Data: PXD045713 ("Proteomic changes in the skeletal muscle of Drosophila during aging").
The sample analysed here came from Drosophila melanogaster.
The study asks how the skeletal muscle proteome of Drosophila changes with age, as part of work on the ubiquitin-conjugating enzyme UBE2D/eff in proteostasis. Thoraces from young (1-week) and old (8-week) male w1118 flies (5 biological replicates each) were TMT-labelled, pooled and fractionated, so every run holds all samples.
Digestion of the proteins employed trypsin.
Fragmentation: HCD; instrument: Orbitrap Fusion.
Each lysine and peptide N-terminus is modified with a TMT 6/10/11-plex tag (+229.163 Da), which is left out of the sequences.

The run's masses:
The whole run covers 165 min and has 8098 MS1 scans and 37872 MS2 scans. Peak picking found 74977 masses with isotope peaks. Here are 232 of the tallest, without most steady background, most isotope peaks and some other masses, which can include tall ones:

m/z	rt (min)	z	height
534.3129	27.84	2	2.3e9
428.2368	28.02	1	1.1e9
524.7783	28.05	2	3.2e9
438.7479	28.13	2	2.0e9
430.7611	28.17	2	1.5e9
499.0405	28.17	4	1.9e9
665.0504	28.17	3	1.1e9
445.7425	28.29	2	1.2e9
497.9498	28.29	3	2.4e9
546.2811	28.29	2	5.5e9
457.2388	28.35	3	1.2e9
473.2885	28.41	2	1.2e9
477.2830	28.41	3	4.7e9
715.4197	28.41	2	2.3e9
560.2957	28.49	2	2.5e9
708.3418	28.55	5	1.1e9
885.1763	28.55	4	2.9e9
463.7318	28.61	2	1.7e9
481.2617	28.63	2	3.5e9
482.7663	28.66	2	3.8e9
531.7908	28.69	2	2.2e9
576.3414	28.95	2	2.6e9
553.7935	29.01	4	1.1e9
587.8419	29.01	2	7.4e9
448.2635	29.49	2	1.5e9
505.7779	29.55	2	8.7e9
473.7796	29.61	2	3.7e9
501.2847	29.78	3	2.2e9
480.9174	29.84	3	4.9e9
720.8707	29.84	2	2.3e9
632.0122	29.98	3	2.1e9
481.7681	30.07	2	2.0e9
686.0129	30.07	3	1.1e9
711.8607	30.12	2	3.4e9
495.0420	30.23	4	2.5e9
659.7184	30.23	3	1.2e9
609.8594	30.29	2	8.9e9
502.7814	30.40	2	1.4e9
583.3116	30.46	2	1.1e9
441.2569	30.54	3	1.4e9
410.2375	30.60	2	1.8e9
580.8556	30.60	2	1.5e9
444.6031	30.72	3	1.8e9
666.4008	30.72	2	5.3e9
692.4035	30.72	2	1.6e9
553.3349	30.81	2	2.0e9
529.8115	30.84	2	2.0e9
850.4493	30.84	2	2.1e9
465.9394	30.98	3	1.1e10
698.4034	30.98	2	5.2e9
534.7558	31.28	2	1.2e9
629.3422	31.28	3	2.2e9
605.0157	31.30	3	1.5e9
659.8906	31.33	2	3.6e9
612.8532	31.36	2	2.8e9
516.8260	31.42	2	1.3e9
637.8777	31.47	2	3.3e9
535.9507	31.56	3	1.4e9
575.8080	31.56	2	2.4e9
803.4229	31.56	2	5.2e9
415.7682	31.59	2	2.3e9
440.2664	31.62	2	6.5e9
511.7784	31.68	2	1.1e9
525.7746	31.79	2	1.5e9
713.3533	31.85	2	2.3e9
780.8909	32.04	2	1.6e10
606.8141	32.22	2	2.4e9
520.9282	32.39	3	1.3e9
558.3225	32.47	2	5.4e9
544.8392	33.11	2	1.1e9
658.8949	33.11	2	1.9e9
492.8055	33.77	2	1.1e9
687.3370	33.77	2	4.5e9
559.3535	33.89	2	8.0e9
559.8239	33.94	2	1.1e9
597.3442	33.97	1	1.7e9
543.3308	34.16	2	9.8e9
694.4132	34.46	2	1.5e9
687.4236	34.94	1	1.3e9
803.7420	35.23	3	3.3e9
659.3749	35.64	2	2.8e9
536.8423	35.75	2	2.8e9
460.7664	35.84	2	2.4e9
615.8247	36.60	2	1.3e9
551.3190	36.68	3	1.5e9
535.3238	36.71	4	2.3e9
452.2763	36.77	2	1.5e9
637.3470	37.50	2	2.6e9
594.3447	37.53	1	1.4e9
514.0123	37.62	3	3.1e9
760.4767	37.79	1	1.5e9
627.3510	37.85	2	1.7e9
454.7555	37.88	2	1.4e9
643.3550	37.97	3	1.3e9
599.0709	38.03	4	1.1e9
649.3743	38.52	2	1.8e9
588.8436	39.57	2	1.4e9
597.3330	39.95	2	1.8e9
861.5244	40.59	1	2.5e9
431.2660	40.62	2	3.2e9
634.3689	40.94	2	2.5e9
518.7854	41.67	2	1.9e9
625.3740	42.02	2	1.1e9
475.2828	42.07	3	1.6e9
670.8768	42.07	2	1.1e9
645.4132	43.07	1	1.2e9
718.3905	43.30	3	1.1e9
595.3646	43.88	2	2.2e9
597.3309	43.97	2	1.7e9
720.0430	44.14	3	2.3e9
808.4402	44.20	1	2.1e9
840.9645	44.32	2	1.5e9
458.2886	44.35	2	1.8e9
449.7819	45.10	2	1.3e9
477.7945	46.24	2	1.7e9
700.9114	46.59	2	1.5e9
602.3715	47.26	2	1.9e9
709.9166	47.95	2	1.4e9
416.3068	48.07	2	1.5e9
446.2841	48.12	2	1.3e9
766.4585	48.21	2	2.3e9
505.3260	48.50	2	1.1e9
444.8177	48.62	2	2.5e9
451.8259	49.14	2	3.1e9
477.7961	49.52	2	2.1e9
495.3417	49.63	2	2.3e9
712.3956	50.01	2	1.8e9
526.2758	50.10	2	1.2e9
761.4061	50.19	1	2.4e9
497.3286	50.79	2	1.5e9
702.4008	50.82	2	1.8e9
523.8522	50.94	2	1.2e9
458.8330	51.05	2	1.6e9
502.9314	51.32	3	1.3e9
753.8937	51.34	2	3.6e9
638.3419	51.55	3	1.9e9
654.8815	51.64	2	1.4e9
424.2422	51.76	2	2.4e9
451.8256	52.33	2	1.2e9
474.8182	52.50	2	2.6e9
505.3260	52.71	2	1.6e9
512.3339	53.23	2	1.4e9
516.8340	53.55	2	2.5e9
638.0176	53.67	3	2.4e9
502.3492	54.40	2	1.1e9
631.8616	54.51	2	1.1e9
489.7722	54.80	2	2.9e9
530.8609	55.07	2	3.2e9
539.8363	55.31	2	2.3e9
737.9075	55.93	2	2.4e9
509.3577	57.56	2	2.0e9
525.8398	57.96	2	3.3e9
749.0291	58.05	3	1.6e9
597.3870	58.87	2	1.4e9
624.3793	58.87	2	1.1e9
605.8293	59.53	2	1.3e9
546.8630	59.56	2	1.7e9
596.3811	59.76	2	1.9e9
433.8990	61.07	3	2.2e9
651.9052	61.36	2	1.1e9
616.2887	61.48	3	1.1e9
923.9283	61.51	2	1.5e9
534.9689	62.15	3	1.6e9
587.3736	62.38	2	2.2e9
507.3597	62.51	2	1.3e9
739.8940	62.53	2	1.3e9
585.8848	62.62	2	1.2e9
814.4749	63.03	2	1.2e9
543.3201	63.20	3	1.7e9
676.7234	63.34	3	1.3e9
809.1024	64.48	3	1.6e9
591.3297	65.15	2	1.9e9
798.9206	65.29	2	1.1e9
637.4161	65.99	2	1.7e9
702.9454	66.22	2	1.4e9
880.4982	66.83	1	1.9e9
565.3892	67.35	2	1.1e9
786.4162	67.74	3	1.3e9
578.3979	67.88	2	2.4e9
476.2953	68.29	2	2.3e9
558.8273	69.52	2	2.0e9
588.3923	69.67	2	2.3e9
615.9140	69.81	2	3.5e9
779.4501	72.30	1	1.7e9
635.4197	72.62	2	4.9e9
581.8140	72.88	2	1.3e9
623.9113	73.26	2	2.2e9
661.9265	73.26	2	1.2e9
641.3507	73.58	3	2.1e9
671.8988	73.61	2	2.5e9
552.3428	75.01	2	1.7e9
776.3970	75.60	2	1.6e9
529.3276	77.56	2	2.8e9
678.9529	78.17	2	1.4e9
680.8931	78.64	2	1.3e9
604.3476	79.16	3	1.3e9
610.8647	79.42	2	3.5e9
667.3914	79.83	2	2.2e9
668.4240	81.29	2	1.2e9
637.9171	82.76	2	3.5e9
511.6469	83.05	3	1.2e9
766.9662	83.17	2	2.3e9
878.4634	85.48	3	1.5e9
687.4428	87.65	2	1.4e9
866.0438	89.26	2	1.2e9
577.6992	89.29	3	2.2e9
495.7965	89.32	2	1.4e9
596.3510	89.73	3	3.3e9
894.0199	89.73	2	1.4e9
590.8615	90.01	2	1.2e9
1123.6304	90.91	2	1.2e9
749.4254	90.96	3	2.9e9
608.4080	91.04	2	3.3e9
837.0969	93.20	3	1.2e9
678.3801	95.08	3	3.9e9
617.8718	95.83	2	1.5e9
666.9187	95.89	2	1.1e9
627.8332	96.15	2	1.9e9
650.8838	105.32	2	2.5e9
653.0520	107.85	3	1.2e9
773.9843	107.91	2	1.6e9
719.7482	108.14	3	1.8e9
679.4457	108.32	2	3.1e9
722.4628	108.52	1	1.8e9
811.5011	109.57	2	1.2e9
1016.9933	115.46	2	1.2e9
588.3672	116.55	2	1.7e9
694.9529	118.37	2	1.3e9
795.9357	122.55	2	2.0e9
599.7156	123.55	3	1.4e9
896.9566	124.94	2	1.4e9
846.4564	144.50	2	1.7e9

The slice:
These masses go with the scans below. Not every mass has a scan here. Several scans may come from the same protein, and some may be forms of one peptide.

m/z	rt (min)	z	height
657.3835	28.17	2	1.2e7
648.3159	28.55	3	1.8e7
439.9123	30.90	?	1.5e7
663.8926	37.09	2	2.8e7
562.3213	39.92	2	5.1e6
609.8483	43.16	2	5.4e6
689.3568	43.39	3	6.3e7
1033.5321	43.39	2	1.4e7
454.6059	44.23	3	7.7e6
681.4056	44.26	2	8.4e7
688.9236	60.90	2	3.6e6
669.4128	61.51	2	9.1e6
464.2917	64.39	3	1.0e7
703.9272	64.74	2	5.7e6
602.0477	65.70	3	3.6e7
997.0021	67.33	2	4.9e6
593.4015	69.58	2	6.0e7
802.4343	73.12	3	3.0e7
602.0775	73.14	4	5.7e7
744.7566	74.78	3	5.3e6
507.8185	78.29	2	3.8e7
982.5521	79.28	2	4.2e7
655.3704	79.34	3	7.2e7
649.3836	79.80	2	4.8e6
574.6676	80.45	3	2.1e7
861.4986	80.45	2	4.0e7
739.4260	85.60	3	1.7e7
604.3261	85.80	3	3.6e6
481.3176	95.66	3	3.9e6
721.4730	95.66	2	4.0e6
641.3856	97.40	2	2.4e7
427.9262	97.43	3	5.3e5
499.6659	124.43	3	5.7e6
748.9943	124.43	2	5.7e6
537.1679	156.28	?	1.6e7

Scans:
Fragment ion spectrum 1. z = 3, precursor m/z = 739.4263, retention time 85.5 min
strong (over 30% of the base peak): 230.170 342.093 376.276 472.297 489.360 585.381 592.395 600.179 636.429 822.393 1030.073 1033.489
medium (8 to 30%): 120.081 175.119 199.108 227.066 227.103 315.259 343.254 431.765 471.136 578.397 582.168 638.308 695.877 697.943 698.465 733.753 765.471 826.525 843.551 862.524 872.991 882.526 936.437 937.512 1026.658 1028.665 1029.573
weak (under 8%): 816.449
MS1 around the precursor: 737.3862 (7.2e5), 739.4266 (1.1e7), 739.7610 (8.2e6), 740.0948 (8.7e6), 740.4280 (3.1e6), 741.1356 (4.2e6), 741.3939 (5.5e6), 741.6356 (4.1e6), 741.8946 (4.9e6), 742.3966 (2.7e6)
Candidate peptides:
- IELIQKPNPSGAGFMR | 0.99
Assigned peaks:
* 120.081 = imm F
* 175.119 = y1
* 230.170 = tag ion
* 315.259 = a1
* 343.254 = b1
* 472.297 = b2
* 585.381 = b3
* 592.395 = b6²⁺
* 638.308 = y6
* 695.877 = y11²⁺
* 697.943 = b8²⁺
* 698.465 = b4
* 733.753 = precursor-NH3³⁺
* 816.449 = y13²⁺
* 822.393 = y8
* 826.525 = b5
* 872.991 = y14²⁺
* 882.526 = b13²⁺
* 936.437 = y9
* 937.512 = y15²⁺
* 1033.489 = y10

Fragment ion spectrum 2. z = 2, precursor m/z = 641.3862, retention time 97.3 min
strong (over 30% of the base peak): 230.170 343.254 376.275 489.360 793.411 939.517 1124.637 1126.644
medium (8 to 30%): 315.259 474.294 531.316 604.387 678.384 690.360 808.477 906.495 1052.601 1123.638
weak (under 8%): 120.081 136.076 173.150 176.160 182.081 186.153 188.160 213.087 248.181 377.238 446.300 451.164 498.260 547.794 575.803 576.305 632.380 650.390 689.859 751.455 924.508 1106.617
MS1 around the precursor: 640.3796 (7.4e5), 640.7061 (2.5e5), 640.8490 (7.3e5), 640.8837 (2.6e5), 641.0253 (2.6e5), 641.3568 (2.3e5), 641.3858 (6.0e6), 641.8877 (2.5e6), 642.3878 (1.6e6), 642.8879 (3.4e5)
Candidate peptides:
- LMGFDIK | 0.99
Assigned peaks:
* 120.081 = imm F
* 230.170 = tag ion
* 315.259 = a1
* 343.254 = b1
* 376.275 = y1
* 446.300 = a2
* 451.164 = int MGFD
* 474.294 = b2
* 489.360 = y2
* 531.316 = b3
* 604.387 = y3
* 632.380 = precursor-H2O²⁺
* 650.390 = a4
* 678.384 = b4
* 751.455 = y4
* 793.411 = b5
* 808.477 = y5
* 906.495 = b6
* 939.517 = y6

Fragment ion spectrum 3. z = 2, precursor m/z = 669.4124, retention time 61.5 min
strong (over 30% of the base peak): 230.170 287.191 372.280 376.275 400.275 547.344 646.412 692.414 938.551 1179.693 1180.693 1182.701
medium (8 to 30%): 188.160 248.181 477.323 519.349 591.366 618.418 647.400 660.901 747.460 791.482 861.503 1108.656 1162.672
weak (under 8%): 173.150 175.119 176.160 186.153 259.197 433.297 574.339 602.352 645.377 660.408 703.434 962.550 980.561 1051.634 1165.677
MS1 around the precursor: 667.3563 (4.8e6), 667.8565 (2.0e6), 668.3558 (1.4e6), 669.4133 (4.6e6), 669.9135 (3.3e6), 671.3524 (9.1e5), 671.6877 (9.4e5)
Candidate peptides:
- GIFVTNTK | 0.99
Assigned peaks:
* 230.170 = tag ion
* 259.197 = a1
* 287.191 = b1
* 372.280 = a2
* 376.275 = y1
* 400.275 = b2
* 477.323 = y2
* 519.349 = a3
* 547.344 = b3
* 574.339 = y3-NH3
* 591.366 = y3
* 618.418 = a4
* 646.412 = b4
* 660.408 = precursor-H2O²⁺
* 660.901 = precursor-NH3²⁺
* 692.414 = y4
* 747.460 = b5
* 791.482 = y5
* 861.503 = b6
* 938.551 = y6
* 962.550 = b7
* 1051.634 = y7

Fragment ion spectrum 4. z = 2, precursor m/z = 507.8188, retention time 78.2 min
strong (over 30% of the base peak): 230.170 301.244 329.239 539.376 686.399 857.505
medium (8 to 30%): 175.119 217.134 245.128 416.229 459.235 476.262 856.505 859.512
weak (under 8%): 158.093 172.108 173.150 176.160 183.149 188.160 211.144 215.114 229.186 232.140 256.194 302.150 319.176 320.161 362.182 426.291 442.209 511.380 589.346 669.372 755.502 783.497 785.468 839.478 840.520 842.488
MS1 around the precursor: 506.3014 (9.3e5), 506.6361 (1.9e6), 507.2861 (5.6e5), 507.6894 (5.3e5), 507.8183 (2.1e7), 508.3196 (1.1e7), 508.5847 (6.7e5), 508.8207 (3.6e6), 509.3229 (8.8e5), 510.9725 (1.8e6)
Candidate peptides:
- VPIPFGR | 0.99
Assigned peaks:
* 158.093 = y1-NH3
* 175.119 = y1
* 183.149 = int PI-CO
* 211.144 = int PI
* 215.114 = y2-NH3
* 217.134 = int PF-CO
* 230.170 = tag ion
* 232.140 = y2
* 245.128 = int PF
* 301.244 = a1
* 302.150 = int PFG
* 329.239 = b1
* 362.182 = y3-NH3
* 426.291 = b2
* 459.235 = y4-NH3
* 476.262 = y4
* 511.380 = a3
* 539.376 = b3
* 589.346 = y5
* 669.372 = y6-NH3
* 686.399 = y6
* 755.502 = a5
* 783.497 = b5
* 840.520 = b6

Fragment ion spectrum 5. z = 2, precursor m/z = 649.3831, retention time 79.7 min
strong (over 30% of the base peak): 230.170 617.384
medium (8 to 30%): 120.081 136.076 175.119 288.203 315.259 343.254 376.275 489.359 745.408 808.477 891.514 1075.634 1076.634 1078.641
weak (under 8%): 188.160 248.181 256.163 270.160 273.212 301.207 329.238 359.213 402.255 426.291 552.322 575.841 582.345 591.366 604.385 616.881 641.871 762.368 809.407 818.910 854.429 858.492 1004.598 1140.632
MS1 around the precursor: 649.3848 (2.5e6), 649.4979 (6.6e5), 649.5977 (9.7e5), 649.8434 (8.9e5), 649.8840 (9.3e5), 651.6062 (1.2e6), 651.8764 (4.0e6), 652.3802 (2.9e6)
Compared with scan 2, the neutral mass is about 15.99 Da heavier. Shared peaks include scan 2's b1, y1, y2, y3 and y5. Shifted by that mass: scan 2's b5 to 809.407.
Candidate peptides:
- LM(ox)GFDIK | 0.99
Assigned peaks:
* 120.081 = imm F
* 230.170 = tag ion
* 315.259 = a1
* 343.254 = b1
* 376.275 = y1
* 426.291 = b2-CH4SO
* 489.359 = y2
* 604.385 = y3
* 617.384 = precursor-CH4SO²⁺
* 745.408 = b5-CH4SO
* 808.477 = y5
* 809.407 = b5
* 858.492 = b6-CH4SO
* 891.514 = y6-CH4SO

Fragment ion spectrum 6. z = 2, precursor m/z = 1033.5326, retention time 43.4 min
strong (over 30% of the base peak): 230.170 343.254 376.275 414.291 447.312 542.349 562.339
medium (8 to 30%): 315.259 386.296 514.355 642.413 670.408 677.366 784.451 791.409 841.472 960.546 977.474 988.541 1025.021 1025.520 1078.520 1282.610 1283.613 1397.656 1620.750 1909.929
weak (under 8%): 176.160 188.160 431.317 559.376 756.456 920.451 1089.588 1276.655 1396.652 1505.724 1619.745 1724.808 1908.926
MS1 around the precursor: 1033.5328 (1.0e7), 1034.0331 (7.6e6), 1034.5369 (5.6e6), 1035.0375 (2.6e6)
Candidate peptides:
- LAQQNGFTGENDDAK | 0.99
Assigned peaks:
* 230.170 = tag ion
* 315.259 = a1
* 343.254 = b1
* 376.275 = y1
* 386.296 = a2
* 414.291 = b2
* 447.312 = y2
* 514.355 = a3
* 542.349 = b3
* 562.339 = y3
* 642.413 = a4
* 670.408 = b4
* 677.366 = y4
* 756.456 = a5
* 784.451 = b5
* 791.409 = y5
* 841.472 = b6
* 920.451 = y6
* 960.546 = a7
* 977.474 = y7
* 988.541 = b7
* 1025.021 = precursor-NH3²⁺
* 1025.520 = precursor-NH3²⁺ iso1
* 1078.520 = y8
* 1089.588 = b8
* 1282.610 = y10
* 1283.613 = y10 iso1
* 1396.652 = y11
* 1397.656 = y11 iso1
* 1619.745 = b13
* 1620.750 = b13 iso1

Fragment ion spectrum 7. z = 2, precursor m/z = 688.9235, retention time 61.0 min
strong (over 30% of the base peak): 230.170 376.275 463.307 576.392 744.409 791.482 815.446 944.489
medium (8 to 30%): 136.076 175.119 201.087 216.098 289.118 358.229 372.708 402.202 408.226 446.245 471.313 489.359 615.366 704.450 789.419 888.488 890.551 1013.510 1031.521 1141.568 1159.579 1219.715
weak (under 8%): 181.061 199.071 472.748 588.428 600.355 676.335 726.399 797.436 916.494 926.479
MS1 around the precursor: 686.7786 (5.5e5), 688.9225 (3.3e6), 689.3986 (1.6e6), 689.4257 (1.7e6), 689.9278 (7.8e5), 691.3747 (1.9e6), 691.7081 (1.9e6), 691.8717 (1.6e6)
Candidate peptides:
- TDETIVLK | 0.90
Assigned peaks:
* 230.170 = tag ion
* 376.275 = y1
* 446.245 = b2
* 489.359 = y2
* 588.428 = y3
* 676.335 = b4
* 789.419 = b5
* 888.488 = b6

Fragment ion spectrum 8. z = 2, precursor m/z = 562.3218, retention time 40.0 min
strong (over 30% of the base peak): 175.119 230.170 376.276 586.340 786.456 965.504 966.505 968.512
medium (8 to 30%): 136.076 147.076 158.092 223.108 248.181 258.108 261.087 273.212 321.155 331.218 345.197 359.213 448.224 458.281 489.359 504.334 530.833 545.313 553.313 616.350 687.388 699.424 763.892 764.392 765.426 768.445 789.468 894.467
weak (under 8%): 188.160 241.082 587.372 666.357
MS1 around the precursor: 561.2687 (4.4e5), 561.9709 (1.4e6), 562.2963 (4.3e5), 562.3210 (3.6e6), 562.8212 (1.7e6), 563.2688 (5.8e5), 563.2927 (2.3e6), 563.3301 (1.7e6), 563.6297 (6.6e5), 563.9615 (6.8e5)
Candidate peptides:
- EVQLSYR | 0.99
Assigned peaks:
* 136.076 = imm Y
* 158.092 = y1-NH3
* 175.119 = y1
* 230.170 = tag ion
* 321.155 = y2-NH3
* 331.218 = a1
* 359.213 = b1
* 458.281 = b2
* 553.313 = precursor-H2O²⁺
* 586.340 = b3
* 666.357 = y5
* 699.424 = b4
* 765.426 = y6
* 768.445 = b5-H2O
* 786.456 = b5

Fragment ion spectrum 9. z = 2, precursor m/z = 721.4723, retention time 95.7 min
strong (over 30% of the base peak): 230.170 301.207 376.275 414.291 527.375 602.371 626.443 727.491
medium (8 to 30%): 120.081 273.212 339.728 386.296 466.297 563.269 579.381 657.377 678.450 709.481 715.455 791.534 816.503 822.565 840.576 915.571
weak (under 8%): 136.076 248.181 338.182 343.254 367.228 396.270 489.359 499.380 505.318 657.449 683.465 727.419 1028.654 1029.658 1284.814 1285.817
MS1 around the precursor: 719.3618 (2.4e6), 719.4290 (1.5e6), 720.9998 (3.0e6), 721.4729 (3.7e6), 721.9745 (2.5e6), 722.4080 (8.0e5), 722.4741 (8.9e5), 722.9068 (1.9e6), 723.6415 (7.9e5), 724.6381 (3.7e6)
Candidate peptides:
- ALLVTIPEK | 0.99
Assigned peaks:
* 230.170 = tag ion
* 273.212 = a1
* 301.207 = b1
* 376.275 = y1
* 386.296 = a2
* 414.291 = b2
* 499.380 = a3
* 505.318 = y2
* 527.375 = b3
* 602.371 = y3
* 626.443 = b4
* 709.481 = b5-H2O
* 715.455 = y4
* 727.491 = b5
* 816.503 = y5
* 822.565 = b6-H2O
* 840.576 = b6
* 915.571 = y6
* 1028.654 = y7
* 1029.658 = y7 iso1

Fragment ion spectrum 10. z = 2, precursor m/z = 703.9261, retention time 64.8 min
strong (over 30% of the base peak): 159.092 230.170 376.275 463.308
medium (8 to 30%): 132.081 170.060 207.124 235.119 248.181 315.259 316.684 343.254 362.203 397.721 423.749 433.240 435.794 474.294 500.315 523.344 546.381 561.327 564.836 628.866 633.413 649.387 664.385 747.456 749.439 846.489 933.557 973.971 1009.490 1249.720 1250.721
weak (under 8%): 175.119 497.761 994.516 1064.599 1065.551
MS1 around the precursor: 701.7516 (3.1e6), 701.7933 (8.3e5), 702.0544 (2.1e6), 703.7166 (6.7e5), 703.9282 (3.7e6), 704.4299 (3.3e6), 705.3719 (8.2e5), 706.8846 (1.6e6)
Candidate peptides:
- LMSVNSGIK | 0.99
Assigned peaks:
* 230.170 = tag ion
* 315.259 = a1
* 343.254 = b1
* 376.275 = y1
* 474.294 = b2
* 546.381 = y3
* 561.327 = b3
* 633.413 = y4
* 747.456 = y5
* 933.557 = y7
* 1064.599 = y8

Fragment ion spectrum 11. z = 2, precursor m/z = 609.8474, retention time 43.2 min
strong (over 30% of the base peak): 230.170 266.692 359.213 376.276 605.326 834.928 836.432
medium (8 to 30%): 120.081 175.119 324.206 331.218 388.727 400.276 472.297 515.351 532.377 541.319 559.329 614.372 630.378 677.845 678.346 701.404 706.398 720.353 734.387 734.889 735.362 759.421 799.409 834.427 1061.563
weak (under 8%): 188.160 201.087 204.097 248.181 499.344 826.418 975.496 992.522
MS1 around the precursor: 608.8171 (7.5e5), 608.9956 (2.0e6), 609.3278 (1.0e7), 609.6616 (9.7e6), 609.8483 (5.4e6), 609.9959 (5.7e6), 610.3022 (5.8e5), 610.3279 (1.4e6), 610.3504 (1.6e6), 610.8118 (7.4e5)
Candidate peptides:
- GIVDSLTER | 0.99
Assigned peaks:
* 175.119 = y1
* 230.170 = tag ion
* 400.276 = b2
* 499.344 = b3
* 605.326 = y5
* 614.372 = b4
* 701.404 = b5
* 720.353 = y6

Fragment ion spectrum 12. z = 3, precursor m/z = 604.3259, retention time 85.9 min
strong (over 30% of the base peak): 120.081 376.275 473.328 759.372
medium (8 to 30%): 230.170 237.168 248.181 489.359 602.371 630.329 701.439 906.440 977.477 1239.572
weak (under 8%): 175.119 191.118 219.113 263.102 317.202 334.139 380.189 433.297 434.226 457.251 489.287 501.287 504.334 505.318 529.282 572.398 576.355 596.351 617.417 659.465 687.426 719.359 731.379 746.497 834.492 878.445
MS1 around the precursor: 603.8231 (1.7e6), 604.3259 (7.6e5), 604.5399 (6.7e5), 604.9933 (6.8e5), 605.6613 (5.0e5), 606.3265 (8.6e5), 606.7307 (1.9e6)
Candidate peptides:
- SPSEEFAFDVPK | 0.99
Assigned peaks:
* 120.081 = imm F
* 191.118 = int FA-CO
* 219.113 = int FA
* 230.170 = tag ion
* 237.168 = y2²⁺
* 263.102 = int FD
* 317.202 = b1
* 334.139 = int AFD
* 376.275 = y1
* 473.328 = y2
* 501.287 = b3
* 572.398 = y3
* 630.329 = b4
* 687.426 = y4
* 731.379 = a5
* 759.372 = b5
* 834.492 = y5
* 878.445 = a6
* 906.440 = b6
* 977.477 = b7
* 1239.572 = b9

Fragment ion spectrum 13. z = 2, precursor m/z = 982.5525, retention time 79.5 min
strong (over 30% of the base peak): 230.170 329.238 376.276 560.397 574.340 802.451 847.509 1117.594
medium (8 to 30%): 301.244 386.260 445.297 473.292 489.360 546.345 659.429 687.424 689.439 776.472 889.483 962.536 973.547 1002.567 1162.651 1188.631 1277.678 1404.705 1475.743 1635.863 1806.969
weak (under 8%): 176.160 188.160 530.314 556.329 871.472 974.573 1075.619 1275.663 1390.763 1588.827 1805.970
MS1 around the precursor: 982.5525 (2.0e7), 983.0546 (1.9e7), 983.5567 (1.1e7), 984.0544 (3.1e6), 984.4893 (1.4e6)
Candidate peptides:
- VGSTIDSIDASEALK | 0.99
Assigned peaks:
* 230.170 = tag ion
* 301.244 = a1
* 329.238 = b1
* 376.276 = y1
* 386.260 = b2
* 445.297 = a3
* 473.292 = b3
* 489.360 = y2
* 546.345 = a4
* 556.329 = b4-H2O
* 560.397 = y3
* 574.340 = b4
* 659.429 = a5
* 687.424 = b5
* 689.439 = y4
* 776.472 = y5
* 802.451 = b6
* 847.509 = y6
* 871.472 = b7-H2O
* 889.483 = b7
* 962.536 = y7
* 973.547 = precursor-H2O²⁺
* 974.573 = a8
* 1002.567 = b8
* 1075.619 = y8
* 1117.594 = b9
* 1162.651 = y9
* 1188.631 = b10
* 1275.663 = b11
* 1277.678 = y10
* 1390.763 = y11
* 1404.705 = b12
* 1475.743 = b13
* 1588.827 = b14
* 1635.863 = y14

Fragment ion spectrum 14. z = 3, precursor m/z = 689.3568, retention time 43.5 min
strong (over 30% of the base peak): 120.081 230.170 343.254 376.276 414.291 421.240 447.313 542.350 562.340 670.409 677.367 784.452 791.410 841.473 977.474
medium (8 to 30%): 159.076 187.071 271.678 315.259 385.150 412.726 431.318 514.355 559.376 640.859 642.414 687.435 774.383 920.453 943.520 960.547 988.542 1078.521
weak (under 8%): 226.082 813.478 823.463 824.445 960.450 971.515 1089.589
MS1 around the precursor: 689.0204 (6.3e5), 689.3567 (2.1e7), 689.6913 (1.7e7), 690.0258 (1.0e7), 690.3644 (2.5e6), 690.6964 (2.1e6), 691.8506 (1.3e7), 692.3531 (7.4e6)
The same neutral mass as scan 6, in a different charge state and at about the same time. Recurring here: scan 6's y1, y2, y3, y4, y5, y6, y7 and y8.
Candidate peptides:
- LAQQNGFTGENDDAK | 0.99
Assigned peaks:
* 120.081 = imm F
* 159.076 = int TG
* 187.071 = int GE
* 230.170 = tag ion
* 315.259 = a1
* 343.254 = b1
* 376.276 = y1
* 414.291 = b2
* 447.313 = y2
* 514.355 = a3
* 542.350 = b3
* 562.340 = y3
* 642.414 = a4
* 670.409 = b4
* 677.367 = y4
* 774.383 = y5-NH3
* 784.452 = b5
* 791.410 = y5
* 813.478 = a6
* 823.463 = b6-H2O
* 824.445 = b6-NH3
* 841.473 = b6
* 920.453 = y6
* 960.450 = y7-NH3
* 960.547 = a7
* 971.515 = b7-NH3
* 977.474 = y7
* 988.542 = b7
* 1078.521 = y8
* 1089.589 = b8

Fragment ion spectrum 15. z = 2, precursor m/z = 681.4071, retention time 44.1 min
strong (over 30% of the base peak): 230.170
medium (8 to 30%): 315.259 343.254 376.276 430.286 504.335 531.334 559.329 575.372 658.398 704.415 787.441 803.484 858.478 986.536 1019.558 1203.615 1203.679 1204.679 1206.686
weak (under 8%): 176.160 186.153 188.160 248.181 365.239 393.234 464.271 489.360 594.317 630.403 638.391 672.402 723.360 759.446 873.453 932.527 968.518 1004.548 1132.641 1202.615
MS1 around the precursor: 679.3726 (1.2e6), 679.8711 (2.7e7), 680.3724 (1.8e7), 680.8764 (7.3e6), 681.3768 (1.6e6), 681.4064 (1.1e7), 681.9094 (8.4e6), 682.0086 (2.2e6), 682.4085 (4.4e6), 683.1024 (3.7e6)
Candidate peptides:
- LSEVEAQK | 0.99
Assigned peaks:
* 230.170 = tag ion
* 315.259 = a1
* 343.254 = b1
* 376.276 = y1
* 430.286 = b2
* 504.335 = y2
* 531.334 = a3
* 559.329 = b3
* 575.372 = y3
* 630.403 = a4
* 658.398 = b4
* 672.402 = precursor-H2O²⁺
* 704.415 = y4
* 759.446 = a5
* 787.441 = b5
* 803.484 = y5
* 858.478 = b6
* 932.527 = y6
* 968.518 = b7-H2O
* 986.536 = b7
* 1019.558 = y7

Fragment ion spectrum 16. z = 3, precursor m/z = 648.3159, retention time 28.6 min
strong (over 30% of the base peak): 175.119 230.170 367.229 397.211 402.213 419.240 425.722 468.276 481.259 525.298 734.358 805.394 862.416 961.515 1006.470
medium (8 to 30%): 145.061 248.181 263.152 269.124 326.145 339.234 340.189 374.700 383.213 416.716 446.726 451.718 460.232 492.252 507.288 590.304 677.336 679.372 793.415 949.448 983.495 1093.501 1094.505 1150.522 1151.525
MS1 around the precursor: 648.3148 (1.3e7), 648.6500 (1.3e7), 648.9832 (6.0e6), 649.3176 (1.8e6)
Candidate peptides:
- HTGPGNGSGSGAGSGNPFR | 0.99
Assigned peaks:
* 145.061 = int GS
* 175.119 = y1
* 230.170 = tag ion
* 263.152 = b3²⁺
* 269.124 = int PGN
* 326.145 = int GPGN
* 339.234 = a1
* 340.189 = b5²⁺
* 367.229 = b1
* 397.211 = b6²⁺
* 402.213 = y3-NH3
* 416.716 = b7-H2O²⁺
* 419.240 = y3
* 425.722 = b7²⁺
* 460.232 = b8-H2O²⁺
* 468.276 = b2
* 507.288 = b3-H2O
* 525.298 = b3
* 590.304 = y5
* 677.336 = y6
* 679.372 = b5
* 734.358 = y7
* 793.415 = b6
* 805.394 = y8
* 862.416 = y9
* 949.448 = y10
* 1006.470 = y11
* 1093.501 = y12
* 1094.505 = y12 iso1
* 1150.522 = y13
* 1151.525 = y13 iso1

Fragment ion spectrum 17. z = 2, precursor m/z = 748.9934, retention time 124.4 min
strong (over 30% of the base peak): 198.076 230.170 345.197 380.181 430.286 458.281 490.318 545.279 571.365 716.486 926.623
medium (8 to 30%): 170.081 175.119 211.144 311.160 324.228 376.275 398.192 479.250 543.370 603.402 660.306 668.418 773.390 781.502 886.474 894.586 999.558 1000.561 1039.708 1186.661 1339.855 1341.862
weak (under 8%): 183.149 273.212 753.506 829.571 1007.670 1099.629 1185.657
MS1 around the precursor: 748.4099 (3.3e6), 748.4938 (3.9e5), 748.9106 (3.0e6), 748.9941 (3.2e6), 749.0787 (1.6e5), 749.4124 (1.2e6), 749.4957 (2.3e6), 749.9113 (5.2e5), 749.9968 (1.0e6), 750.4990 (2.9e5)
Candidate peptides:
- DLLPILINK | 0.99
Assigned peaks:
* 183.149 = int LP-CO
* 211.144 = int LP
* 230.170 = tag ion
* 324.228 = int LLP
* 345.197 = b1
* 376.275 = y1
* 430.286 = a2
* 458.281 = b2
* 490.318 = y2
* 543.370 = a3
* 571.365 = b3
* 603.402 = y3
* 668.418 = b4
* 716.486 = y4
* 753.506 = a5
* 781.502 = b5
* 829.571 = y5
* 894.586 = b6
* 926.623 = y6
* 1007.670 = b7
* 1039.708 = y7

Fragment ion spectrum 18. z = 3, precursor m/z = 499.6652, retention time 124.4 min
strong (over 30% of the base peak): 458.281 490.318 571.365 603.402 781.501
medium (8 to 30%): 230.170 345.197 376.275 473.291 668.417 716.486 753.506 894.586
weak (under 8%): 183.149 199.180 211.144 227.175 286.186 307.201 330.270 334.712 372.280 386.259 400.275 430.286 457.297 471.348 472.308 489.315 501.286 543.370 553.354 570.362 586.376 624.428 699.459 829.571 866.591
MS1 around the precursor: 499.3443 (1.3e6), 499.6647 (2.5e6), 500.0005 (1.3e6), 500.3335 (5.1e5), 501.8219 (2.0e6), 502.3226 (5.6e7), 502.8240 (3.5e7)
Same neutral mass as scan 17, in a different charge state and at about the same time. Recurring here: that scan's b4, b5, b6, y1, y2, y3, y4 and y5.
Candidate peptides:
- DLLPILINK | 0.99
Assigned peaks:
* 183.149 = int LP-CO
* 199.180 = int LL-CO
* 211.144 = int LP
* 227.175 = int LL
* 230.170 = tag ion
* 345.197 = b1
* 376.275 = y1
* 430.286 = a2
* 458.281 = b2
* 472.308 = y2-H2O
* 473.291 = y2-NH3
* 490.318 = y2
* 543.370 = a3
* 553.354 = b3-H2O
* 571.365 = b3
* 586.376 = y3-NH3
* 603.402 = y3
* 668.417 = b4
* 699.459 = y4-NH3
* 716.486 = y4
* 753.506 = a5
* 781.501 = b5
* 829.571 = y5
* 866.591 = a6
* 894.586 = b6

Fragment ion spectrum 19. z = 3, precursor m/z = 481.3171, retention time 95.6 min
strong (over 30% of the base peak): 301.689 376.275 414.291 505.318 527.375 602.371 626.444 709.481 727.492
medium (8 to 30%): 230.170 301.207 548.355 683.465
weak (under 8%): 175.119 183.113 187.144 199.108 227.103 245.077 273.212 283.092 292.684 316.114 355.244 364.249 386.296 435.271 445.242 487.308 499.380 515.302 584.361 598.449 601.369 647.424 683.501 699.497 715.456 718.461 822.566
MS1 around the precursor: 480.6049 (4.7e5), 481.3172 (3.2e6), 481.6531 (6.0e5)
The same neutral mass as scan 9, in a different charge state and at about the same time. The peaks in common include that scan's b2, b3, b4, b5, y1, y2, y3 and y4.
Candidate peptides:
- ALLVTIPEK | 0.99
Assigned peaks:
* 199.108 = int PE-CO
* 227.103 = int PE
* 230.170 = tag ion
* 273.212 = a1
* 292.684 = y3-H2O²⁺
* 301.207 = b1
* 301.689 = y3²⁺
* 376.275 = y1
* 386.296 = a2
* 414.291 = b2
* 487.308 = y2-H2O
* 499.380 = a3
* 505.318 = y2
* 527.375 = b3
* 584.361 = y3-H2O
* 598.449 = a4
* 602.371 = y3
* 626.444 = b4
* 699.497 = a5
* 709.481 = b5-H2O
* 715.456 = y4
* 727.492 = b5
* 822.566 = b6-H2O

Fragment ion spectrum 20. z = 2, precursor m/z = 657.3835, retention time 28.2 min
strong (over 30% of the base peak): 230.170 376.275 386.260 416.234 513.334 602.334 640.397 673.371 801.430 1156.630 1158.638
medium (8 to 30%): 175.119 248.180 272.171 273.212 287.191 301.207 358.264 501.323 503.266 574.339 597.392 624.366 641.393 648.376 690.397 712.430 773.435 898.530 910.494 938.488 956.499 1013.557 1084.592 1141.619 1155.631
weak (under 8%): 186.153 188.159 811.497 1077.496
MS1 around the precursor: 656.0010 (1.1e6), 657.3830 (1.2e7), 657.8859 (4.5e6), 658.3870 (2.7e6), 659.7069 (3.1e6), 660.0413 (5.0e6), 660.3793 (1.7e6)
Candidate peptides:
- ADSVAQHK | 0.99
Assigned peaks:
* 230.170 = tag ion
* 273.212 = a1
* 301.207 = b1
* 358.264 = y1-H2O
* 376.275 = y1
* 416.234 = b2
* 503.266 = b3
* 513.334 = y2
* 574.339 = a4
* 602.334 = b4
* 624.366 = y3-NH3
* 641.393 = y3
* 648.376 = precursor-H2O²⁺
* 673.371 = b5
* 712.430 = y4
* 773.435 = a6
* 801.430 = b6
* 811.497 = y5
* 898.530 = y6
* 910.494 = a7
* 938.488 = b7
* 1013.557 = y7

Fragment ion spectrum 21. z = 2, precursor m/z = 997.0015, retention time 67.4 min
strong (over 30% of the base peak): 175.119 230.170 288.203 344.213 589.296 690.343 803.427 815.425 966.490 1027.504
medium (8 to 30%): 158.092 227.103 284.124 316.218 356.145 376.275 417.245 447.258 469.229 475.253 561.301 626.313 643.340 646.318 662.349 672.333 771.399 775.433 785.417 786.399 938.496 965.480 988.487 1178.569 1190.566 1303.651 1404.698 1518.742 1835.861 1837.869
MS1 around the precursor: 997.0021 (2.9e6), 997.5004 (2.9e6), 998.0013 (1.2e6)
Candidate peptides:
- NMNTLYPDATPEELR | 0.99
Assigned peaks:
* 158.092 = y1-NH3
* 175.119 = y1
* 227.103 = int PE
* 230.170 = tag ion
* 284.124 = int PDA
* 288.203 = y2
* 316.218 = a1
* 344.213 = b1
* 356.145 = int PEE
* 417.245 = y3
* 447.258 = a2
* 469.229 = int PEEL
* 475.253 = b2
* 561.301 = a3
* 589.296 = b3
* 626.313 = y5-NH3
* 643.340 = y5
* 662.349 = a4
* 672.333 = b4-H2O
* 690.343 = b4
* 775.433 = a5
* 785.417 = b5-H2O
* 786.399 = b5-NH3
* 803.427 = b5
* 815.425 = y7
* 938.496 = a6
* 966.490 = b6
* 988.487 = precursor-NH3²⁺
* 1027.504 = y9
* 1178.569 = b8
* 1190.566 = y10
* 1303.651 = y11
* 1404.698 = y12
* 1518.742 = y13

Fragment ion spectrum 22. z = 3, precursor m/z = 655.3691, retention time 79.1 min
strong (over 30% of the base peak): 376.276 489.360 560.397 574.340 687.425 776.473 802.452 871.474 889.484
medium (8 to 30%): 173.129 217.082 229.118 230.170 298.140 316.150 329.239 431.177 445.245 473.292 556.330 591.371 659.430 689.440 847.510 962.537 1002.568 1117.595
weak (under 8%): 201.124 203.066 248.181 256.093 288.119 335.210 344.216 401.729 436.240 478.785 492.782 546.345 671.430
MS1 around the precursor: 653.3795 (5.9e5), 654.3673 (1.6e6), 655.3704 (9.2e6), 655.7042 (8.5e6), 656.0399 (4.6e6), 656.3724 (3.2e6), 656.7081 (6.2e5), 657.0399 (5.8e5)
Same neutral mass as scan 13, in a different charge state and at about the same time. The peaks in common include scan 13's b9, y1, y2, y3, y4, y5, y6 and y7.
Candidate peptides:
- VGSTIDSIDASEALK | 0.99
Assigned peaks:
* 173.129 = int SI-CO
* 201.124 = int SI
* 203.066 = int DS
* 217.082 = int SE
* 229.118 = int ID
* 230.170 = tag ion
* 288.119 = int ASE
* 298.140 = int IDS-H2O
* 316.150 = int IDS
* 329.239 = b1
* 376.276 = y1
* 431.177 = int DSID
* 473.292 = b3
* 489.360 = y2
* 546.345 = a4
* 556.330 = b4-H2O
* 560.397 = y3
* 574.340 = b4
* 659.430 = a5
* 671.430 = y4-H2O
* 687.425 = b5
* 689.440 = y4
* 776.473 = y5
* 802.452 = b6
* 847.510 = y6
* 871.474 = b7-H2O
* 889.484 = b7
* 962.537 = y7
* 1002.568 = b8
* 1117.595 = b9

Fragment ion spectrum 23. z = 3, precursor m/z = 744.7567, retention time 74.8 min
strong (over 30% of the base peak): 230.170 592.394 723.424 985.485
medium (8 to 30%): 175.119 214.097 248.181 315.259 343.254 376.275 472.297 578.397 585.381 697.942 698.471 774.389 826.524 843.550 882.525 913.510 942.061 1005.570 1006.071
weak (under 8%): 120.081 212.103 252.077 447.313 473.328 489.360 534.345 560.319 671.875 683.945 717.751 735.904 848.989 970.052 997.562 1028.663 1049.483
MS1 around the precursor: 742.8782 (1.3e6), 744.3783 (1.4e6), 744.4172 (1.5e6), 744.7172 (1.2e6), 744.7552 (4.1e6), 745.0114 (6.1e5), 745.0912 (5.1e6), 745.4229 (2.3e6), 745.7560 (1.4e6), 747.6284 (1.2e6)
Compared with scan 1, the neutral mass is about 15.99 Da heavier. Recurring here: scan 1's b2, b3, b4, b5, b6²⁺, b8²⁺, b13²⁺ and y1. Moved by the same mass: scan 1's y10 to 1049.483.
Candidate peptides:
- IELIQKPNPSGAGFM(ox)R | 0.99
Assigned peaks:
* 120.081 = imm F
* 175.119 = y1
* 230.170 = tag ion
* 315.259 = a1
* 343.254 = b1
* 472.297 = b2
* 585.381 = b3
* 592.394 = b6²⁺
* 697.942 = b8²⁺
* 698.471 = b4
* 723.424 = precursor-CH4SO³⁺
* 774.389 = y8-CH4SO
* 826.524 = b5
* 882.525 = b13²⁺
* 985.485 = y10-CH4SO
* 1049.483 = y10

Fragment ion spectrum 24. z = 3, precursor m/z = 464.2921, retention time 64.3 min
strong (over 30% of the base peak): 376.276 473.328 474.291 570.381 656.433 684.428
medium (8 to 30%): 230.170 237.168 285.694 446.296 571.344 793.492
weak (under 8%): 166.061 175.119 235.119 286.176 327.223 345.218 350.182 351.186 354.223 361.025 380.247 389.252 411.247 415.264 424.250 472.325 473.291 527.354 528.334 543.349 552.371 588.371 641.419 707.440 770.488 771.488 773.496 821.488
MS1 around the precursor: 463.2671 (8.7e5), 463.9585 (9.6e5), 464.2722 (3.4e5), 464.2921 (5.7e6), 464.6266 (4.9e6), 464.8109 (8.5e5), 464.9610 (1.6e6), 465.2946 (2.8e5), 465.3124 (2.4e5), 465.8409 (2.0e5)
Candidate peptides:
- PFPIHPPK | 0.99
Assigned peaks:
* 230.170 = tag ion
* 235.119 = int HP
* 237.168 = y2²⁺
* 285.694 = y3²⁺
* 327.223 = b1
* 354.223 = y4²⁺
* 376.276 = y1
* 411.247 = b5²⁺
* 446.296 = a2
* 473.328 = y2
* 474.291 = b2
* 543.349 = a3
* 552.371 = y3-H2O
* 570.381 = y3
* 571.344 = b3
* 656.433 = a4
* 684.428 = b4
* 707.440 = y4
* 793.492 = a5
* 821.488 = b5

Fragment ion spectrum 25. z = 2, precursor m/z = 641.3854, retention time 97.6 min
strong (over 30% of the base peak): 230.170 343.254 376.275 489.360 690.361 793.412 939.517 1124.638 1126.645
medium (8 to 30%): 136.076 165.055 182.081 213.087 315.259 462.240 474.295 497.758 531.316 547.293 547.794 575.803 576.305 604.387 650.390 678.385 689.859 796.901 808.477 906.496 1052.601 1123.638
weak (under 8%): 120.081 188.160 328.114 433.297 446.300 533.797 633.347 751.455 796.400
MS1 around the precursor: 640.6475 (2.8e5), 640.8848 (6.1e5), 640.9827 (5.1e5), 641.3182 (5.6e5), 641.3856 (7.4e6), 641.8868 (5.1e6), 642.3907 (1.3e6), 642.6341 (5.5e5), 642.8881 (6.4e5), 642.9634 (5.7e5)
Same precursor as scan 2 and at about the same time. Recurring here: that scan's b5, b6, y1, y2, y3, y4, y5 and y6.
Candidate peptides:
- LMGFDIK | 0.99
Assigned peaks:
* 120.081 = imm F
* 230.170 = tag ion
* 315.259 = a1
* 343.254 = b1
* 376.275 = y1
* 446.300 = a2
* 474.295 = b2
* 489.360 = y2
* 531.316 = b3
* 604.387 = y3
* 650.390 = a4
* 678.385 = b4
* 751.455 = y4
* 793.412 = b5
* 808.477 = y5
* 906.496 = b6
* 939.517 = y6

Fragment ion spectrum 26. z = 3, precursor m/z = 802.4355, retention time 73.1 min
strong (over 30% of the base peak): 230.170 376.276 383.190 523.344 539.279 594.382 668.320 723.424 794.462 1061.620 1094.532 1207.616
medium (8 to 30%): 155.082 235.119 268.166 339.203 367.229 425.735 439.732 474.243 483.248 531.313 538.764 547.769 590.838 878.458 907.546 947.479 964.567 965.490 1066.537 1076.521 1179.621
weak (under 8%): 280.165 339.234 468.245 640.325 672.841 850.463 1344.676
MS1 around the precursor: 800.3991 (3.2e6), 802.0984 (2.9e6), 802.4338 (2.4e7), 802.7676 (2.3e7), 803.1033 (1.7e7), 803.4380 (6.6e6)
Candidate peptides:
- HGDEPLSEIHPGLAEAFK | 0.99
Assigned peaks:
* 155.082 = int PG
* 230.170 = tag ion
* 235.119 = int HP
* 268.166 = int PGL
* 339.203 = int PGLA
* 339.234 = a1
* 367.229 = b1
* 376.276 = y1
* 383.190 = b5²⁺
* 439.732 = b6²⁺
* 468.245 = int PGLAE
* 474.243 = b7-H2O²⁺
* 483.248 = b7²⁺
* 523.344 = y2
* 531.313 = y8²⁺
* 538.764 = b8-H2O²⁺
* 539.279 = b3
* 547.769 = b8²⁺
* 590.838 = y9-H2O²⁺
* 594.382 = y3
* 640.325 = a4
* 668.320 = b4
* 672.841 = b10²⁺
* 723.424 = y4
* 794.462 = y5
* 850.463 = a6
* 878.458 = b6
* 907.546 = y6
* 947.479 = b7-H2O
* 964.567 = y7
* 965.490 = b7
* 1061.620 = y8
* 1066.537 = a8
* 1076.521 = b8-H2O
* 1094.532 = b8
* 1179.621 = a9
* 1207.616 = b9
* 1344.676 = b10

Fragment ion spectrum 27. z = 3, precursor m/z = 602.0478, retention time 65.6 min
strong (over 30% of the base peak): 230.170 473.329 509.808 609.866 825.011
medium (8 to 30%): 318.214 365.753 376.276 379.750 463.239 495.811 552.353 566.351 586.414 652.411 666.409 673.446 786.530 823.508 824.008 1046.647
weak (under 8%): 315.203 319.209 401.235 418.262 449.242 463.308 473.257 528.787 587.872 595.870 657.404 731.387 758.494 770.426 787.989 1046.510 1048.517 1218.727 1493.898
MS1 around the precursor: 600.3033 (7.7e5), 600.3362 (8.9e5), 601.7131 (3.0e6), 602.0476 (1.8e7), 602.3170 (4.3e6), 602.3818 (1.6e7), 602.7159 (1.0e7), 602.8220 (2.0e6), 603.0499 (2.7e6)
Candidate peptides:
- GNKPYISLPK | 0.99
Assigned peaks:
* 230.170 = tag ion
* 376.276 = y1
* 379.750 = b3²⁺
* 401.235 = b2
* 473.329 = y2
* 509.808 = b5²⁺
* 566.351 = b6²⁺
* 586.414 = y3
* 609.866 = b7²⁺
* 657.404 = b8-H2O²⁺
* 666.409 = b8²⁺
* 673.446 = y4
* 758.494 = b3
* 786.530 = y5
* 1046.647 = y7
* 1218.727 = b7

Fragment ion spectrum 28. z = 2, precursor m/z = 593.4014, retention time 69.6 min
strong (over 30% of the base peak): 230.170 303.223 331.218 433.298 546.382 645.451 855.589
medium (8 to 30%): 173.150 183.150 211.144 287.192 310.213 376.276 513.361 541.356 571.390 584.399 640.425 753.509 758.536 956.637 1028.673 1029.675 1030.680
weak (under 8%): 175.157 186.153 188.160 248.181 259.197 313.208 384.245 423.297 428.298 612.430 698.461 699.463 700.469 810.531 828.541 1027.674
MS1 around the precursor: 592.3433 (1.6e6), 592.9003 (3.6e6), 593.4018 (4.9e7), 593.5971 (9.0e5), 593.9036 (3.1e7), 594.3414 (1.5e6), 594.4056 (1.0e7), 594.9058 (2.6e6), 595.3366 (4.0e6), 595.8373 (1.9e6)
Candidate peptides:
- TPIVLGK | 0.60
- TPILVGK | 0.15
- other | 0.25
Assigned peaks (first sequence):
* 183.150 = int PI-CO
* 211.144 = int PI
* 230.170 = tag ion
* 303.223 = a1
* 310.213 = int PIV
* 331.218 = b1
* 376.276 = y1
* 423.297 = int PIVL
* 428.298 = y6²⁺
* 433.298 = y2
* 513.361 = a3
* 541.356 = b3
* 546.382 = y3
* 584.399 = precursor-H2O²⁺
* 612.430 = a4
* 640.425 = b4
* 645.451 = y4
* 753.509 = b5
* 758.536 = y5
* 810.531 = b6
* 855.589 = y6

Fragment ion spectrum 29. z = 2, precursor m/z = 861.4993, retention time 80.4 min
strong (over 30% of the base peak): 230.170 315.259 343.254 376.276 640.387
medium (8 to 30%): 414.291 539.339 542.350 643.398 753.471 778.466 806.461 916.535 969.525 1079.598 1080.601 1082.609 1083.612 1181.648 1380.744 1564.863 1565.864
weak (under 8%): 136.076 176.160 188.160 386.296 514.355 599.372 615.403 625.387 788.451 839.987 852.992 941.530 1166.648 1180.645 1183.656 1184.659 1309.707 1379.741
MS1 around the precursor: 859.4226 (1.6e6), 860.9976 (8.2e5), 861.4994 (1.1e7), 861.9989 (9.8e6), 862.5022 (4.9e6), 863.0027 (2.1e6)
Candidate peptides:
- IAQTYYLTYK | 0.99
Assigned peaks:
* 136.076 = imm Y
* 230.170 = tag ion
* 315.259 = a1
* 343.254 = b1
* 376.276 = y1
* 386.296 = a2
* 414.291 = b2
* 514.355 = a3
* 539.339 = y2
* 542.350 = b3
* 615.403 = a4
* 625.387 = b4-H2O
* 640.387 = y3
* 643.398 = b4
* 753.471 = y4
* 778.466 = a5
* 788.451 = b5-H2O
* 806.461 = b5
* 852.992 = precursor-NH3²⁺
* 916.535 = y5
* 941.530 = a6
* 969.525 = b6
* 1079.598 = y6
* 1080.601 = y6 iso1
* 1082.609 = b7
* 1083.612 = b7 iso1
* 1180.645 = y7
* 1181.648 = y7 iso1
* 1183.656 = b8
* 1184.659 = b8 iso1
* 1379.741 = y9
* 1380.744 = y9 iso1

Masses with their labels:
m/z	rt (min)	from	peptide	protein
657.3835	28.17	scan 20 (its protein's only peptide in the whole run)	ADSVAQHK	ND-13B (rests on one peptide)
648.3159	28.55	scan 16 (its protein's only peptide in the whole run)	HTGPGNGSGSGAGSGNPFR	IM18 (rests on one peptide)
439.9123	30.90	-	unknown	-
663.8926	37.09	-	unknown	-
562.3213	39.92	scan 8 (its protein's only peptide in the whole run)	EVQLSYR	LD42916p (Q9VLP5) (rests on one peptide)
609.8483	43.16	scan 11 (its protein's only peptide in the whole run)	GIVDSLTER	SD17025p (Q9VP50) (rests on one peptide)
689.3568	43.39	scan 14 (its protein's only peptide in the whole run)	LAQQNGFTGENDDAK	alpha-Est5 (rests on one peptide)
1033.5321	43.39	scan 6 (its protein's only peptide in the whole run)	LAQQNGFTGENDDAK	alpha-Est5 (rests on one peptide)
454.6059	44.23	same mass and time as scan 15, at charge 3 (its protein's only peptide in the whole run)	LSEVEAQK	Bifunctional coenzyme A synthase (Q29QT3) (rests on one peptide)
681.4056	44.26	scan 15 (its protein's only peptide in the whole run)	LSEVEAQK	Bifunctional coenzyme A synthase (Q29QT3) (rests on one peptide)
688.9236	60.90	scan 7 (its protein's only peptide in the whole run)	TDETIVLK	GH01043p (Q9VE98) (rests on one peptide)
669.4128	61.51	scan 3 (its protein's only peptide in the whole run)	GIFVTNTK	LP17136p (Q9W3W9) (rests on one peptide)
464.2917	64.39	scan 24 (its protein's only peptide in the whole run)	PFPIHPPK	Uncharacterized protein (Q9W2W8) (rests on one peptide)
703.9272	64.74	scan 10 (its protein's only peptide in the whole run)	LMSVNSGIK	FXNA-like protease (Q4U2G8) (rests on one peptide)
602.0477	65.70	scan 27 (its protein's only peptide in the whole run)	GNKPYISLPK	RpS4 (rests on one peptide)
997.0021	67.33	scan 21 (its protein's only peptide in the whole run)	NMNTLYPDATPEELR	sip3 (rests on one peptide)
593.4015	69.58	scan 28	TPIVLGK (uncertain)	-
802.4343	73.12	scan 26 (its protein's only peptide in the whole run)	HGDEPLSEIHPGLAEAFK	IP07123p (Q4V5I2) (rests on one peptide)
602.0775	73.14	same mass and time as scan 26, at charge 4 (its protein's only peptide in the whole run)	HGDEPLSEIHPGLAEAFK	IP07123p (Q4V5I2) (rests on one peptide)
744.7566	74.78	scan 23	IELIQKPNPSGAGFM(ox)R	RE51958p (Q86NS1)
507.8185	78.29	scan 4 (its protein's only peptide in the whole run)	VPIPFGR	Msr-110 (rests on one peptide)
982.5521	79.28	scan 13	VGSTIDSIDASEALK	RE51958p (Q86NS1)
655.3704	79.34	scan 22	VGSTIDSIDASEALK	RE51958p (Q86NS1)
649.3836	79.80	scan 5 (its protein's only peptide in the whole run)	LM(ox)GFDIK	Glyoxylate reductase/hydroxypyruvate reductase (Q6AWS3) (rests on one peptide)
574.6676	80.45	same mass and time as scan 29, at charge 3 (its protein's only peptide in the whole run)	IAQTYYLTYK	Prosalpha2 (rests on one peptide)
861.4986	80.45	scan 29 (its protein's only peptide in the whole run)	IAQTYYLTYK	Prosalpha2 (rests on one peptide)
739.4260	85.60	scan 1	IELIQKPNPSGAGFMR	RE51958p (Q86NS1)
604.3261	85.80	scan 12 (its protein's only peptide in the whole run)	SPSEEFAFDVPK	Hsl (rests on one peptide)
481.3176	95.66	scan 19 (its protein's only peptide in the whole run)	ALLVTIPEK	IP06402p (Q9VP84) (rests on one peptide)
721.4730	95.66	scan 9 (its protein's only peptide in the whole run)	ALLVTIPEK	IP06402p (Q9VP84) (rests on one peptide)
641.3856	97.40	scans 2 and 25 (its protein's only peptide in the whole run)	LMGFDIK	Glyoxylate reductase/hydroxypyruvate reductase (Q6AWS3) (rests on one peptide)
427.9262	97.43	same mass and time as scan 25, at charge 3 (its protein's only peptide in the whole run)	LMGFDIK	Glyoxylate reductase/hydroxypyruvate reductase (Q6AWS3) (rests on one peptide)
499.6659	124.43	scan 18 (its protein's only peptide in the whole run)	DLLPILINK	LD09503p (Q95RV6) (rests on one peptide)
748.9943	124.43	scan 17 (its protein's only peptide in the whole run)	DLLPILINK	LD09503p (Q95RV6) (rests on one peptide)
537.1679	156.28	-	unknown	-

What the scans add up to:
- Scans 1, 13, 22 and 23: 2 peptides of RE51958p (CG6045, Q86NS1). These scans cover residues 566-580 and 1177-1192 of its 1254 residues.